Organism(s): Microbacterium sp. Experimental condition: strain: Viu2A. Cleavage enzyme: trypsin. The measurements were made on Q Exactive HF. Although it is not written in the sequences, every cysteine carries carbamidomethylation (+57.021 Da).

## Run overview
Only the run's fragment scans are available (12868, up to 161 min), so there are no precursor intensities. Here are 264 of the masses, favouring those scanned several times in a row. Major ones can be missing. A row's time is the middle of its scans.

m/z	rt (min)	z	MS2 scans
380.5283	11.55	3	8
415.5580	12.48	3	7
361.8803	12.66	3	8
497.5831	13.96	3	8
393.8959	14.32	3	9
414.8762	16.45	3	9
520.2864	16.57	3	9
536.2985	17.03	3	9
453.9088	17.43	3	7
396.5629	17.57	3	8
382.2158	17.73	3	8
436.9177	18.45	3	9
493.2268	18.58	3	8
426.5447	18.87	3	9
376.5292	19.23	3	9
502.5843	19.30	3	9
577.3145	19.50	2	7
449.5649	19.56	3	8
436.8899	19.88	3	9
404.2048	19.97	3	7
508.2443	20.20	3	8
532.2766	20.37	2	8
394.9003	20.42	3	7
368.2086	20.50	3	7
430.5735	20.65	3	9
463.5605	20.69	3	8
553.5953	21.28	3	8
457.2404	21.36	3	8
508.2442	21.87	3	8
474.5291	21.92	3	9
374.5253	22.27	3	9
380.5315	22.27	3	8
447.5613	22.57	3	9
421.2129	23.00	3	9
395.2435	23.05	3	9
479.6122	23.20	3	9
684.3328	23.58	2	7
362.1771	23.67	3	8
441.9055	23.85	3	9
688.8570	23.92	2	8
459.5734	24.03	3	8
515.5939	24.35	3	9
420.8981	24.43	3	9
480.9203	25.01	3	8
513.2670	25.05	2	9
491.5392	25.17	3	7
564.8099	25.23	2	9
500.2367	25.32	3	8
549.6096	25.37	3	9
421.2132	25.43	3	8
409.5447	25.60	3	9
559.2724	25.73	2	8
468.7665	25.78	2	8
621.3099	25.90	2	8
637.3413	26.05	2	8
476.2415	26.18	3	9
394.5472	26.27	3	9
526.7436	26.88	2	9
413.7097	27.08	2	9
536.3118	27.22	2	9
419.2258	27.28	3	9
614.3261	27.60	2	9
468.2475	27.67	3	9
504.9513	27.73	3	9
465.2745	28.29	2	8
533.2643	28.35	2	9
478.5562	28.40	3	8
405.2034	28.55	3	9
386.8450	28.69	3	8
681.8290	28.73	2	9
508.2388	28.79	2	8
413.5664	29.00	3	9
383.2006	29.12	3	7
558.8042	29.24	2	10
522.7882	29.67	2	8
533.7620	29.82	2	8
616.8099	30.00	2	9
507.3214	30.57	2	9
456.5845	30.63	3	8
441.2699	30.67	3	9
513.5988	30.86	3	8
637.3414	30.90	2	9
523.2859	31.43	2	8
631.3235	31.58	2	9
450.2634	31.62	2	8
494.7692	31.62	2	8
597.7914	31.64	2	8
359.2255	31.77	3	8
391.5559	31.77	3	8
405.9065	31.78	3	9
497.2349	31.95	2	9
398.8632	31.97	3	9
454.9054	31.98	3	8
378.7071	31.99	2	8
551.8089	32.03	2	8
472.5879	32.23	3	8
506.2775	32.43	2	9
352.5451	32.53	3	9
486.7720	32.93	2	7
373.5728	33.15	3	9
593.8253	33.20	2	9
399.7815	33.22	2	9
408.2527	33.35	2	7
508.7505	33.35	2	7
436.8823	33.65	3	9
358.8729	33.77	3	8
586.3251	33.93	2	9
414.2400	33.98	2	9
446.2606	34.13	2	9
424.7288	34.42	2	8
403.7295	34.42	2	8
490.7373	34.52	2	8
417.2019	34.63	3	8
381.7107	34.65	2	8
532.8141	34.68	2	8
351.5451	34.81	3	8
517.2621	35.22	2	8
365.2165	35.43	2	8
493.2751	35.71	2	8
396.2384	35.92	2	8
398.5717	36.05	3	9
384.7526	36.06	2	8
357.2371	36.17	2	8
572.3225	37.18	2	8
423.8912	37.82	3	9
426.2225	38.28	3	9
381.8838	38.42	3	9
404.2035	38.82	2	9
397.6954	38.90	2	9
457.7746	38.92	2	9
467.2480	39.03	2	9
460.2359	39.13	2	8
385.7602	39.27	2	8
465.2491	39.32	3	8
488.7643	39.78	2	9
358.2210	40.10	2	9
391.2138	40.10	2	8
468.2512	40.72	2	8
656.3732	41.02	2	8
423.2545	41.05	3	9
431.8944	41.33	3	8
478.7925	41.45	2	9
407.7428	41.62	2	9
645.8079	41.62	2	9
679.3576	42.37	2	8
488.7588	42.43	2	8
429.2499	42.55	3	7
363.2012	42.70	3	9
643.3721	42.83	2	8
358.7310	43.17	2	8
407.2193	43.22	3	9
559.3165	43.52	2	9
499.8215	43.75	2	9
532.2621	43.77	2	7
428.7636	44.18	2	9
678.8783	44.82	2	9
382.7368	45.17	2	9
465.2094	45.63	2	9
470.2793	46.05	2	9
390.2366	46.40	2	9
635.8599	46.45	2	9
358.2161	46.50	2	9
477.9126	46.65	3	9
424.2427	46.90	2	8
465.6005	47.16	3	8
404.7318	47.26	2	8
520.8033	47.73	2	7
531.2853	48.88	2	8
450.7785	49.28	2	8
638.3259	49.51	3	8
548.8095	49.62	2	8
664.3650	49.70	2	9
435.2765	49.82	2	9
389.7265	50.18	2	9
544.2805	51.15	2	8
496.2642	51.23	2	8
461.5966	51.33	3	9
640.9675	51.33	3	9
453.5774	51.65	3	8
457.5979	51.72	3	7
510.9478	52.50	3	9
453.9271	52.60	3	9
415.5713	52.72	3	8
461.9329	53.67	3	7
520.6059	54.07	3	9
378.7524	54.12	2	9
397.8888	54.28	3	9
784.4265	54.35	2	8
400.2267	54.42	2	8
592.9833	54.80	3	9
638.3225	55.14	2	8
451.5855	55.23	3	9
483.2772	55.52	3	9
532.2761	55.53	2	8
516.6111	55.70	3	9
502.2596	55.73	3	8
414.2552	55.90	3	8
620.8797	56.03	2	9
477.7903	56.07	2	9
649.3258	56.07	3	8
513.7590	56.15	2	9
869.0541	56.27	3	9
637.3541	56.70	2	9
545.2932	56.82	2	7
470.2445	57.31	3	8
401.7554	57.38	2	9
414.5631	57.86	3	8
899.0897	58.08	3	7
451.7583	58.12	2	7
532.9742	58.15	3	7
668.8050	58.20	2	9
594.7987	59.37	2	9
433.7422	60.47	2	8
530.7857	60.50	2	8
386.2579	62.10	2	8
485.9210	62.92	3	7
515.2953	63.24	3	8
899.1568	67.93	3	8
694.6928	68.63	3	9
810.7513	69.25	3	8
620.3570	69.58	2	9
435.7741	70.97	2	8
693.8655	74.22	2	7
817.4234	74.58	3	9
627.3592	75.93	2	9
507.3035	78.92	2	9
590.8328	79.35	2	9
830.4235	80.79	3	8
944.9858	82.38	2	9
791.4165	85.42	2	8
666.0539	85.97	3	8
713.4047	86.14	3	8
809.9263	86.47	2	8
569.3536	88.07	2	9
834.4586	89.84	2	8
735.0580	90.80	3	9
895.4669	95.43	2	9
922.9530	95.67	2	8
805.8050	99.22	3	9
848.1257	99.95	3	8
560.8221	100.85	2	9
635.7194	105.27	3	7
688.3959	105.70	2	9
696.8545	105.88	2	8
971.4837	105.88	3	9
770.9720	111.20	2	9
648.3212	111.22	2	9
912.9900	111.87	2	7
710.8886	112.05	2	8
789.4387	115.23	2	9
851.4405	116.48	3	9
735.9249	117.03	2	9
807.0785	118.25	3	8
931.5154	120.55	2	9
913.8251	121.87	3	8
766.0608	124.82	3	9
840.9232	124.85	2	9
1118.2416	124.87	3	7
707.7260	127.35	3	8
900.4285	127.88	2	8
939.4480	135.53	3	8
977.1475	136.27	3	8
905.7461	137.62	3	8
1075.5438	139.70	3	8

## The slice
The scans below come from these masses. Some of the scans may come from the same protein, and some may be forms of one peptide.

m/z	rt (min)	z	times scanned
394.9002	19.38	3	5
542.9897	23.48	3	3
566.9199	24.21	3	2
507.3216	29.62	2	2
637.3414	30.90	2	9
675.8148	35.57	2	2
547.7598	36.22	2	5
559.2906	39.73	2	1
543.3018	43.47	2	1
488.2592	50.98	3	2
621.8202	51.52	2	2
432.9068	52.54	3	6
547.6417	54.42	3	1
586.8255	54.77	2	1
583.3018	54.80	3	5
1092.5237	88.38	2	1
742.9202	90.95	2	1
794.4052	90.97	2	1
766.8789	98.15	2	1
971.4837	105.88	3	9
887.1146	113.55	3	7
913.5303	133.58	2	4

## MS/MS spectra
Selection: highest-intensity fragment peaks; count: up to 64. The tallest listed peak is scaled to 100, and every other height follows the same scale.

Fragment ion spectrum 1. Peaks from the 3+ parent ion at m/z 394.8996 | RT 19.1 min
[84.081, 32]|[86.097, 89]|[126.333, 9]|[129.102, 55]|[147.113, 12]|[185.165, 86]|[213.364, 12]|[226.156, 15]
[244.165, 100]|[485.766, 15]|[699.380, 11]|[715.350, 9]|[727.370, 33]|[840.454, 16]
Suggested sequence: VIVRPSGTEPK, 0.90
Peaks accounted for:
[84.081, 32] [imm K-NH3]|[86.097, 89] [imm L/I]|[126.333, 9] [unknown]|[129.102, 55] [y1-H2O]|[147.113, 12] [y1]|[185.165, 86] [a2]|[213.364, 12] [unknown]|[226.156, 15] [b4-NH3²⁺]
[244.165, 100] [y2]|[485.766, 15] [y9²⁺]|[699.380, 11] [unknown]|[715.350, 9] [y7]|[727.370, 33] [unknown]|[840.454, 16] [unknown]

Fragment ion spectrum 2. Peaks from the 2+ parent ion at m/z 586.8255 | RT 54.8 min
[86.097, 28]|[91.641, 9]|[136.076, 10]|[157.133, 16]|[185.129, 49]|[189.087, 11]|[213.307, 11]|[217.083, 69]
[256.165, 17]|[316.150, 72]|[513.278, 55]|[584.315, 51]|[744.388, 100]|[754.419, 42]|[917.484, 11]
Suggested sequence: LAAYGIAPPSGR, 0.90
Peaks accounted for:
[86.097, 28] [imm L/I]|[91.641, 9] [unknown]|[136.076, 10] [imm Y]|[157.133, 16] [a2]|[185.129, 49] [b2]|[189.087, 11] [unknown]|[213.307, 11] [unknown]|[217.083, 69] [unknown]
[256.165, 17] [b3]|[316.150, 72] [unknown]|[513.278, 55] [y5]|[584.315, 51] [y6]|[744.388, 100] [unknown]|[754.419, 42] [y8]|[917.484, 11] [y9]

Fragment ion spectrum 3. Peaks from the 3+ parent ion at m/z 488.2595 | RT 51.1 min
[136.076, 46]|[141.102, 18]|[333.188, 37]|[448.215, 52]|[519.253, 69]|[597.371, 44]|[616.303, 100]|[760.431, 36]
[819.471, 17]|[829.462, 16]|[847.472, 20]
Suggested sequence: LVRLDYSPADASR, 0.99
Peaks accounted for:
[136.076, 46] [imm Y]|[141.102, 18] [unknown]|[333.188, 37] [y3]|[448.215, 52] [y4]|[519.253, 69] [y5]|[597.371, 44] [b5]|[616.303, 100] [y6]|[760.431, 36] [b6]
[819.471, 17] [a7]|[829.462, 16] [b7-H2O]|[847.472, 20] [b7]

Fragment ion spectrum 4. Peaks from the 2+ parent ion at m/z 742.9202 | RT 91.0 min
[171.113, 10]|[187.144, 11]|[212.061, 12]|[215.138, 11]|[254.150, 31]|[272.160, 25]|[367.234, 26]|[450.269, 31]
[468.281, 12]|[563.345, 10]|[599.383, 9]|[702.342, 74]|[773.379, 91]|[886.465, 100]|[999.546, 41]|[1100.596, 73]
Suggested sequence: GLTITILAPEEATR, 0.99
Peaks accounted for:
[171.113, 10] [b2]|[187.144, 11] [int(LT-CO)]|[212.061, 12] [unknown]|[215.138, 11] [int(LT)]|[254.150, 31] [b3-H2O]|[272.160, 25] [b3]|[367.234, 26] [b4-H2O]|[450.269, 31] [unknown]
[468.281, 12] [b5-H2O]|[563.345, 10] [unknown]|[599.383, 9] [unknown]|[702.342, 74] [y6]|[773.379, 91] [y7]|[886.465, 100] [y8]|[999.546, 41] [y9]|[1100.596, 73] [y10]

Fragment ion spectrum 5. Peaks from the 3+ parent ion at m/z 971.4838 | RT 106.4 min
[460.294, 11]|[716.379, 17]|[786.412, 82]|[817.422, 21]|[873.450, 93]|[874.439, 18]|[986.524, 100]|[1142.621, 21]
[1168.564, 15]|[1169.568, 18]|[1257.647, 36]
Suggested sequence: RMDSILTSTYGSETLDGVLSPNDTLAR, 0.90
Peaks accounted for:
[460.294, 11] [y4]|[716.379, 17] [b6]|[786.412, 82] [y7]|[817.422, 21] [b7]|[873.450, 93] [y8]|[874.439, 18] [unknown]|[986.524, 100] [y9]|[1142.621, 21] [y11]
[1168.564, 15] [b10]|[1169.568, 18] [b22²⁺]|[1257.647, 36] [y12]

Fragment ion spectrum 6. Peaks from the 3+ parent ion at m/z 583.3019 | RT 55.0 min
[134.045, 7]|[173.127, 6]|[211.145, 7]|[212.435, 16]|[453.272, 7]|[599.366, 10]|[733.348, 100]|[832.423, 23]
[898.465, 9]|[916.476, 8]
Suggested sequence: M[Oxidation]KPIIESTVGIRGTDD, 0.90
Peaks accounted for:
[134.045, 7] [y1]|[173.127, 6] [unknown]|[211.145, 7] [int(PI)]|[212.435, 16] [unknown]|[453.272, 7] [int(PIIE)]|[599.366, 10] [b5]|[733.348, 100] [y7]|[832.423, 23] [y8]
[898.465, 9] [b8-H2O]|[916.476, 8] [b8]

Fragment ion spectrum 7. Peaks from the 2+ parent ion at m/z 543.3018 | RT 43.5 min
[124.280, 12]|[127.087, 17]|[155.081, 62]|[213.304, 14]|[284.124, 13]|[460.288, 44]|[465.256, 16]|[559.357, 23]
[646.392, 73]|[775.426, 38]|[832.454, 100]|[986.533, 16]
Suggested sequence: VGPGESVATLR, 0.99
Peaks accounted for:
[124.280, 12] [unknown]|[127.087, 17] [int(GP-CO)]|[155.081, 62] [int(GP)]|[213.304, 14] [unknown]|[284.124, 13] [int(PGE)]|[460.288, 44] [y4]|[465.256, 16] [y9²⁺]|[559.357, 23] [y5]
[646.392, 73] [y6]|[775.426, 38] [y7]|[832.454, 100] [y8]|[986.533, 16] [y10]

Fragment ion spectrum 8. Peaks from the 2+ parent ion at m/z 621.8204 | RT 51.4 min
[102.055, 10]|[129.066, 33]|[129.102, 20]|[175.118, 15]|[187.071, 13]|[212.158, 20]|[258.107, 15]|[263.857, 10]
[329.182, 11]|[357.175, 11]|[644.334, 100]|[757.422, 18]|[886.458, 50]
Suggested sequence: AGEVELPVGSER, 0.99
Peaks accounted for:
[102.055, 10] [imm E]|[129.066, 33] [b2]|[129.102, 20] [unknown]|[175.118, 15] [y1]|[187.071, 13] [int(GE)]|[212.158, 20] [unknown]|[258.107, 15] [b3]|[263.857, 10] [unknown]
[329.182, 11] [a4]|[357.175, 11] [b4]|[644.334, 100] [y6]|[757.422, 18] [y7]|[886.458, 50] [y8]

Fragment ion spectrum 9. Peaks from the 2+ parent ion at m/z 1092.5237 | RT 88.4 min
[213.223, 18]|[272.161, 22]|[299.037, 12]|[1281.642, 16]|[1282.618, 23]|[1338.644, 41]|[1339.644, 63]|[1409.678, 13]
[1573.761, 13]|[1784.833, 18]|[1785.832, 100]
Suggested sequence: TGLQPDYAGPVFTNQGDTFR, 0.90
Peaks accounted for:
[213.223, 18] [unknown]|[272.161, 22] [b3]|[299.037, 12] [unknown]|[1281.642, 16] [y11]|[1282.618, 23] [unknown]|[1338.644, 41] [y12]|[1339.644, 63] [y12 13C]|[1409.678, 13] [y13]
[1573.761, 13] [unknown]|[1784.833, 18] [y16]|[1785.832, 100] [unknown]

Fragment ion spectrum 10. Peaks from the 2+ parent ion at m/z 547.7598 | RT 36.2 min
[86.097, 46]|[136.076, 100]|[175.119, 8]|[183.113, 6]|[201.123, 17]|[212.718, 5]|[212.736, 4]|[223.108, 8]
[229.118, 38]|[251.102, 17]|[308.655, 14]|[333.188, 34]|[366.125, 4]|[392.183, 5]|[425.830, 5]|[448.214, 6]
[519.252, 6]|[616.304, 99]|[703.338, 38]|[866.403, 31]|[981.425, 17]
Compared with scan 3, this peptide measures about 368.25 Da lighter. The peaks in common include that scan's y3, y4, y5 and y6. Moved by the same mass: scan 3's b5 to 229.118 (b2 here), b6 to 392.183 (b3 here).
Suggested sequence: LDYSPADASR, 0.99
Peaks accounted for:
[86.097, 46] [imm L/I]|[136.076, 100] [imm Y]|[175.119, 8] [y1]|[183.113, 6] [unknown]|[201.123, 17] [a2]|[212.718, 5] [unknown]|[212.736, 4] [unknown]|[223.108, 8] [int(YS-CO)]
[229.118, 38] [b2]|[251.102, 17] [int(YS)]|[308.655, 14] [y6²⁺]|[333.188, 34] [y3]|[366.125, 4] [unknown]|[392.183, 5] [b3]|[425.830, 5] [unknown]|[448.214, 6] [y4]
[519.252, 6] [y5]|[616.304, 99] [y6]|[703.338, 38] [y7]|[866.403, 31] [y8]|[981.425, 17] [y9]

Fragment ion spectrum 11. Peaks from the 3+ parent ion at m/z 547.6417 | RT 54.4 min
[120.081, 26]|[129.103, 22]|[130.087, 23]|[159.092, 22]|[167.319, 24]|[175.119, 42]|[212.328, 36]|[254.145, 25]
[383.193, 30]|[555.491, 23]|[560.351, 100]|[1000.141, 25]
Suggested sequence: [Gln->pyro-Glu]-QAVTNVDRTIASVKR, 0.60
Peaks accounted for:
[120.081, 26] [unknown]|[129.103, 22] [unknown]|[130.087, 23] [unknown]|[159.092, 22] [unknown]|[167.319, 24] [unknown]|[175.119, 42] [y1]|[212.328, 36] [unknown]|[254.145, 25] [a3]
[383.193, 30] [b4]|[555.491, 23] [unknown]|[560.351, 100] [y5]|[1000.141, 25] [unknown]

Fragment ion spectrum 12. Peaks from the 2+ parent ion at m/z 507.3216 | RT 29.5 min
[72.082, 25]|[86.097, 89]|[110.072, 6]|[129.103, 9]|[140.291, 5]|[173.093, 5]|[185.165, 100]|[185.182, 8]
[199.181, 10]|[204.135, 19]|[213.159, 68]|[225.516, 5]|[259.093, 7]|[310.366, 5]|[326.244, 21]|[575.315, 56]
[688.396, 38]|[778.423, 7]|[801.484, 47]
Suggested sequence: VIIIGAKDGK, 0.90
Peaks accounted for:
[72.082, 25] [imm V]|[86.097, 89] [imm L/I]|[110.072, 6] [unknown]|[129.103, 9] [y1-H2O]|[140.291, 5] [unknown]|[173.093, 5] [unknown]|[185.165, 100] [a2]|[185.182, 8] [unknown]
[199.181, 10] [unknown]|[204.135, 19] [y2]|[213.159, 68] [b2]|[225.516, 5] [unknown]|[259.093, 7] [unknown]|[310.366, 5] [unknown]|[326.244, 21] [b3]|[575.315, 56] [y6]
[688.396, 38] [y7]|[778.423, 7] [unknown]|[801.484, 47] [y8]

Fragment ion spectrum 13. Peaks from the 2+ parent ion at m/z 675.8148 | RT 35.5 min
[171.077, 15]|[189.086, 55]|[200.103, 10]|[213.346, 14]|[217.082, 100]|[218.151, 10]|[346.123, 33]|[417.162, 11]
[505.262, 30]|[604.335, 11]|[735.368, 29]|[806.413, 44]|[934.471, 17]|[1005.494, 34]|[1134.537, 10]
Suggested sequence: SEEAQAMVASEAK, 0.99
Peaks accounted for:
[171.077, 15] [unknown]|[189.086, 55] [a2]|[200.103, 10] [int(AQ)]|[213.346, 14] [unknown]|[217.082, 100] [b2]|[218.151, 10] [y2]|[346.123, 33] [b3]|[417.162, 11] [b4]
[505.262, 30] [y5]|[604.335, 11] [y6]|[735.368, 29] [y7]|[806.413, 44] [y8]|[934.471, 17] [y9]|[1005.494, 34] [y10]|[1134.537, 10] [y11]

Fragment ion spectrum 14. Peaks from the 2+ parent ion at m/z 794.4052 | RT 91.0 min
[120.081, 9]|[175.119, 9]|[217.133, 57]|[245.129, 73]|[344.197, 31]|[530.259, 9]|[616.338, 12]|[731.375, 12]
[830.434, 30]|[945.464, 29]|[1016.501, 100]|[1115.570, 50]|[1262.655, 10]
Suggested sequence: LDPFVADVDAEQLR, 0.99
Peaks accounted for:
[120.081, 9] [imm F]|[175.119, 9] [y1]|[217.133, 57] [int(PF-CO)]|[245.129, 73] [int(PF)]|[344.197, 31] [int(PFV)]|[530.259, 9] [int(PFVAD)]|[616.338, 12] [y5]|[731.375, 12] [y6]
[830.434, 30] [y7]|[945.464, 29] [y8]|[1016.501, 100] [y9]|[1115.570, 50] [y10]|[1262.655, 10] [y11]

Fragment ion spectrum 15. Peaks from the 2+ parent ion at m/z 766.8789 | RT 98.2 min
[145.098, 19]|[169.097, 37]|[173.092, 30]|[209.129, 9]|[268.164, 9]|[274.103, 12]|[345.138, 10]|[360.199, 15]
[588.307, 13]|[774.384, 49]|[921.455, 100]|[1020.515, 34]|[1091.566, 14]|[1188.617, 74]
Suggested sequence: ATGDPAVFWLDANR, 0.99
Peaks accounted for:
[145.098, 19] [a2]|[169.097, 37] [int(PA)]|[173.092, 30] [b2]|[209.129, 9] [unknown]|[268.164, 9] [int(PAV)]|[274.103, 12] [int(TGD)]|[345.138, 10] [b4]|[360.199, 15] [y3]
[588.307, 13] [y5]|[774.384, 49] [y6]|[921.455, 100] [y7]|[1020.515, 34] [y8]|[1091.566, 14] [y9]|[1188.617, 74] [y10]

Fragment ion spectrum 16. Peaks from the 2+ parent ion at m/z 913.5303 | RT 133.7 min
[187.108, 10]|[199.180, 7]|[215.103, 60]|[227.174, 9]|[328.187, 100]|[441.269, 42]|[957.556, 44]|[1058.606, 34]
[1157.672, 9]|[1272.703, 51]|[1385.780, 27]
Suggested sequence: DVLLIDVTPLSLGIETK, 0.90
Peaks accounted for:
[187.108, 10] [a2]|[199.180, 7] [int(LL-CO)]|[215.103, 60] [b2]|[227.174, 9] [int(LL)]|[328.187, 100] [b3]|[441.269, 42] [b4]|[957.556, 44] [y9]|[1058.606, 34] [y10]
[1157.672, 9] [y11]|[1272.703, 51] [y12]|[1385.780, 27] [y13]

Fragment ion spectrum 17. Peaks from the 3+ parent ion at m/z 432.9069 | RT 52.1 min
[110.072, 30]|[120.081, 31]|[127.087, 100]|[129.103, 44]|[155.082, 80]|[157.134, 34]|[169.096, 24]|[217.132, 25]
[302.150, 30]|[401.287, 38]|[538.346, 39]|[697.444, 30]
Suggested sequence: none found

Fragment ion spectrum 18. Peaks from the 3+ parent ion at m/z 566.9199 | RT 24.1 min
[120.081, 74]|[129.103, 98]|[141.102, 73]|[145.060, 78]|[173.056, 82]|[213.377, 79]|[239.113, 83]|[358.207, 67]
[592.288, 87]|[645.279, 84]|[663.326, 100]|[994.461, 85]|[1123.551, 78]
Suggested sequence: DGSSETKTTFDGDGGPK, 0.90
Peaks accounted for:
[120.081, 74] [imm F]|[129.103, 98] [y1-H2O]|[141.102, 73] [unknown]|[145.060, 78] [a2]|[173.056, 82] [b2]|[213.377, 79] [unknown]|[239.113, 83] [unknown]|[358.207, 67] [y4]
[592.288, 87] [unknown]|[645.279, 84] [y7]|[663.326, 100] [unknown]|[994.461, 85] [y10]|[1123.551, 78] [unknown]

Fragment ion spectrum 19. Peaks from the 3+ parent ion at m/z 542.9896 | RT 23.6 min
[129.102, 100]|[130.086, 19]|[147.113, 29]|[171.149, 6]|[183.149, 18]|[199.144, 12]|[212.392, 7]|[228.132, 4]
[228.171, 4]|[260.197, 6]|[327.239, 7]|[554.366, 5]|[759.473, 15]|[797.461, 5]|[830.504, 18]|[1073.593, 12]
Suggested sequence: KVVVQNEAGTKNVIK, 0.99
Peaks accounted for:
[129.102, 100] [y1-H2O]|[130.086, 19] [y1-NH3]|[147.113, 29] [y1]|[171.149, 6] [int(VV-CO)]|[183.149, 18] [unknown]|[199.144, 12] [int(VV)]|[212.392, 7] [unknown]|[228.132, 4] [unknown]
[228.171, 4] [b2]|[260.197, 6] [y2]|[327.239, 7] [b3]|[554.366, 5] [b5]|[759.473, 15] [y7]|[797.461, 5] [unknown]|[830.504, 18] [y8]|[1073.593, 12] [y10]

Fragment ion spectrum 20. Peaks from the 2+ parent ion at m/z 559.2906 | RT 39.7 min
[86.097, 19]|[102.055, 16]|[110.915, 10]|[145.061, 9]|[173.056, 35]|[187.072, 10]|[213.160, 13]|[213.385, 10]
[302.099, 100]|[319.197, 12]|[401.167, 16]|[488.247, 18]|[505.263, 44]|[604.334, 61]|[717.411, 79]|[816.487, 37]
Suggested sequence: DGEVLVGETAK, 0.99
Peaks accounted for:
[86.097, 19] [imm L/I]|[102.055, 16] [imm E]|[110.915, 10] [unknown]|[145.061, 9] [a2]|[173.056, 35] [b2]|[187.072, 10] [int(GE)]|[213.160, 13] [int(VL)]|[213.385, 10] [unknown]
[302.099, 100] [b3]|[319.197, 12] [y3]|[401.167, 16] [b4]|[488.247, 18] [unknown]|[505.263, 44] [y5]|[604.334, 61] [y6]|[717.411, 79] [y7]|[816.487, 37] [y8]

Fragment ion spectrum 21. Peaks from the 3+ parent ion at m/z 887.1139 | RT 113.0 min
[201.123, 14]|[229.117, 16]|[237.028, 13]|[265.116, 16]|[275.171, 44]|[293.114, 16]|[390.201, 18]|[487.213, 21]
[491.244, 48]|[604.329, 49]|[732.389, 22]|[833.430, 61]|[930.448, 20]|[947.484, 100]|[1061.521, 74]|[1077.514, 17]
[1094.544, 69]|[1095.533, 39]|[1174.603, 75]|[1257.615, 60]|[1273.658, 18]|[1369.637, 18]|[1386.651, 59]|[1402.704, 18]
Suggested sequence: YGIGLAKGDDALVEYFNTQLTDGAK, 0.99
Peaks accounted for:
[201.123, 14] [y2-NH3]|[229.117, 16] [int(VE)]|[237.028, 13] [unknown]|[265.116, 16] [int(EY-CO)]|[275.171, 44] [y3]|[293.114, 16] [int(EY)]|[390.201, 18] [y4]|[487.213, 21] [unknown]
[491.244, 48] [y5]|[604.329, 49] [y6]|[732.389, 22] [y7]|[833.430, 61] [y8]|[930.448, 20] [y9-NH3]|[947.484, 100] [y9]|[1061.521, 74] [b11]|[1077.514, 17] [y10-NH3]
[1094.544, 69] [y10]|[1095.533, 39] [unknown]|[1174.603, 75] [b12]|[1257.615, 60] [y11]|[1273.658, 18] [b13]|[1369.637, 18] [y12-NH3]|[1386.651, 59] [y12]|[1402.704, 18] [b14]

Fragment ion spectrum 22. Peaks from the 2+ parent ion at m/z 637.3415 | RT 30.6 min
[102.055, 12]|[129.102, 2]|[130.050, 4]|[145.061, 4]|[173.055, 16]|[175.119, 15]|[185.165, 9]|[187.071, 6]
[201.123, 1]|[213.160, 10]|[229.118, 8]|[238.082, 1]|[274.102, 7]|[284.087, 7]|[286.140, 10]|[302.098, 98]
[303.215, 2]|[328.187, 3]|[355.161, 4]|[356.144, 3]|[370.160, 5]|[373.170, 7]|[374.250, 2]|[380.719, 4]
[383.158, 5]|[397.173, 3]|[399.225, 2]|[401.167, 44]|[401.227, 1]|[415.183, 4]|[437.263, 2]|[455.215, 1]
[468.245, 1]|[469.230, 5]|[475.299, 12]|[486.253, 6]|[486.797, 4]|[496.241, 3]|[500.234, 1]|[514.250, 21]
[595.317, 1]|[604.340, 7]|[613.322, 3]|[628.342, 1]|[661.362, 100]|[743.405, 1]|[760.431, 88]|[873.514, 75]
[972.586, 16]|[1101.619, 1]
Compared with scan 20, the neutral mass is about 156.10 Da heavier. Shared peaks include that scan's b2, b3 and b4. Moved by the same mass: scan 20's y3 to 475.299 (y4 here), y5 to 661.362 (y6 here), y6 to 760.431 (y7 here), y7 to 873.514 (y8 here), y8 to 972.586 (y9 here).
Suggested sequence: DGEVLVGETAKR, 0.99
Peaks accounted for:
[102.055, 12] [imm E]|[129.102, 2] [unknown]|[130.050, 4] [unknown]|[145.061, 4] [a2]|[173.055, 16] [b2]|[175.119, 15] [y1]|[185.165, 9] [int(VL-CO)]|[187.071, 6] [int(GE)]
[201.123, 1] [int(EV-CO)]|[213.160, 10] [int(VL)]|[229.118, 8] [int(EV)]|[238.082, 1] [unknown]|[274.102, 7] [a3]|[284.087, 7] [b3-H2O]|[286.140, 10] [int(GEV)]|[302.098, 98] [b3]
[303.215, 2] [y2]|[328.187, 3] [unknown]|[355.161, 4] [unknown]|[356.144, 3] [unknown]|[370.160, 5] [unknown]|[373.170, 7] [a4]|[374.250, 2] [y3]|[380.719, 4] [y7²⁺]
[383.158, 5] [b4-H2O]|[397.173, 3] [unknown]|[399.225, 2] [int(GEVL)]|[401.167, 44] [b4]|[401.227, 1] [unknown]|[415.183, 4] [unknown]|[437.263, 2] [y8²⁺]|[455.215, 1] [unknown]
[468.245, 1] [unknown]|[469.230, 5] [unknown]|[475.299, 12] [y4]|[486.253, 6] [a5]|[486.797, 4] [y9²⁺]|[496.241, 3] [b5-H2O]|[500.234, 1] [unknown]|[514.250, 21] [b5]
[595.317, 1] [unknown]|[604.340, 7] [y5]|[613.322, 3] [b6]|[628.342, 1] [unknown]|[661.362, 100] [y6]|[743.405, 1] [y7-NH3]|[760.431, 88] [y7]|[873.514, 75] [y8]
[972.586, 16] [y9]|[1101.619, 1] [y10]

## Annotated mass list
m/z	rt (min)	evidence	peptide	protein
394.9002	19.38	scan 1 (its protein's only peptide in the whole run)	VIVRPSGTEPK	Phospho-sugar mutase (A0ACD4B9X1) (rests on one peptide)
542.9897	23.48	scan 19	KVVVQNEAGTKNVIK	rpsS
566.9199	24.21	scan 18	DGSSETKTTFDGDGGPK	UPF0182 protein F6W70_05645 (A0AAD3ZZE3)
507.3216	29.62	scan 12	VIIIGAKDGK	xylF
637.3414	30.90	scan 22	DGEVLVGETAKR	dnaK
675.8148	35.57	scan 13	SEEAQAMVASEAK	rpsF
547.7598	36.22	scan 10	LDYSPADASR	pepA
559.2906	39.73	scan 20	DGEVLVGETAK	dnaK
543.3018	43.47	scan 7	VGPGESVATLR	otsB
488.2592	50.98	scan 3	LVRLDYSPADASR	pepA
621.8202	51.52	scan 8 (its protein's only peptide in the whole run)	AGEVELPVGSER	DNA translocase FtsK (A0AAJ5SEI1) (rests on one peptide)
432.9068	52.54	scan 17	unlabelled	-
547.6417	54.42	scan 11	[Gln->pyro-Glu]-QAVTNVDRTIASVKR (uncertain)	dnaK, if the peptide is right
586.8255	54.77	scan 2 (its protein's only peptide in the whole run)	LAAYGIAPPSGR	paaJ (rests on one peptide)
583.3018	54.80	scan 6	M[Oxidation]KPIIESTVGIRGTDD	Uncharacterized protein (A0AAD3X4K1)
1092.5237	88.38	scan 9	TGLQPDYAGPVFTNQGDTFR	Isopeptide-forming domain-containing fimbrial protein (A0ACD4B607)
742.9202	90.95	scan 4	GLTITILAPEEATR	Isocitrate dehydrogenase [NADP] (A0A4Y4B897)
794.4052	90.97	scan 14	LDPFVADVDAEQLR	Pyruvate dehydrogenase E1 component alpha subunit (A0A4Y4B2K8)
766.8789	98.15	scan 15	ATGDPAVFWLDANR	Isocitrate dehydrogenase [NADP] (A0A4Y4B897)
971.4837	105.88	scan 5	RMDSILTSTYGSETLDGVLSPNDTLAR	xylF
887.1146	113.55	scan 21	YGIGLAKGDDALVEYFNTQLTDGAK	ABC transporter substrate-binding protein (A0A4Y4B383)
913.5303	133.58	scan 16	DVLLIDVTPLSLGIETK	dnaK

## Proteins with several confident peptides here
- Scans 3 and 10: 2 peptides of Probable cytosol aminopeptidase (pepA, A0AAJ5VE59, Microbacterium maritypicum). These scans cover residues 226-238 of its 490 residues.
- Scans 4 and 15: 2 peptides of Isocitrate dehydrogenase [NADP] (MLI01_13220, A0A4Y4B897, Microbacterium maritypicum). These scans cover residues 477-490 and 511-524 of its 739 residues.
- Scans 5 and 12: 2 peptides of Sugar ABC transporter substrate-binding protein (xylF, A0A4Y4BA09, Microbacterium maritypicum). These scans cover residues 105-114 and 235-261 of its 371 residues.
- Scans 16, 20 and 22: 3 peptides of Molecular chaperone DnaK (dnaK, A0ACD4B5A9, Microbacterium maritypicum). These scans cover residues 45-56 and 364-380 of its 621 residues. Scan 11 may belong here too.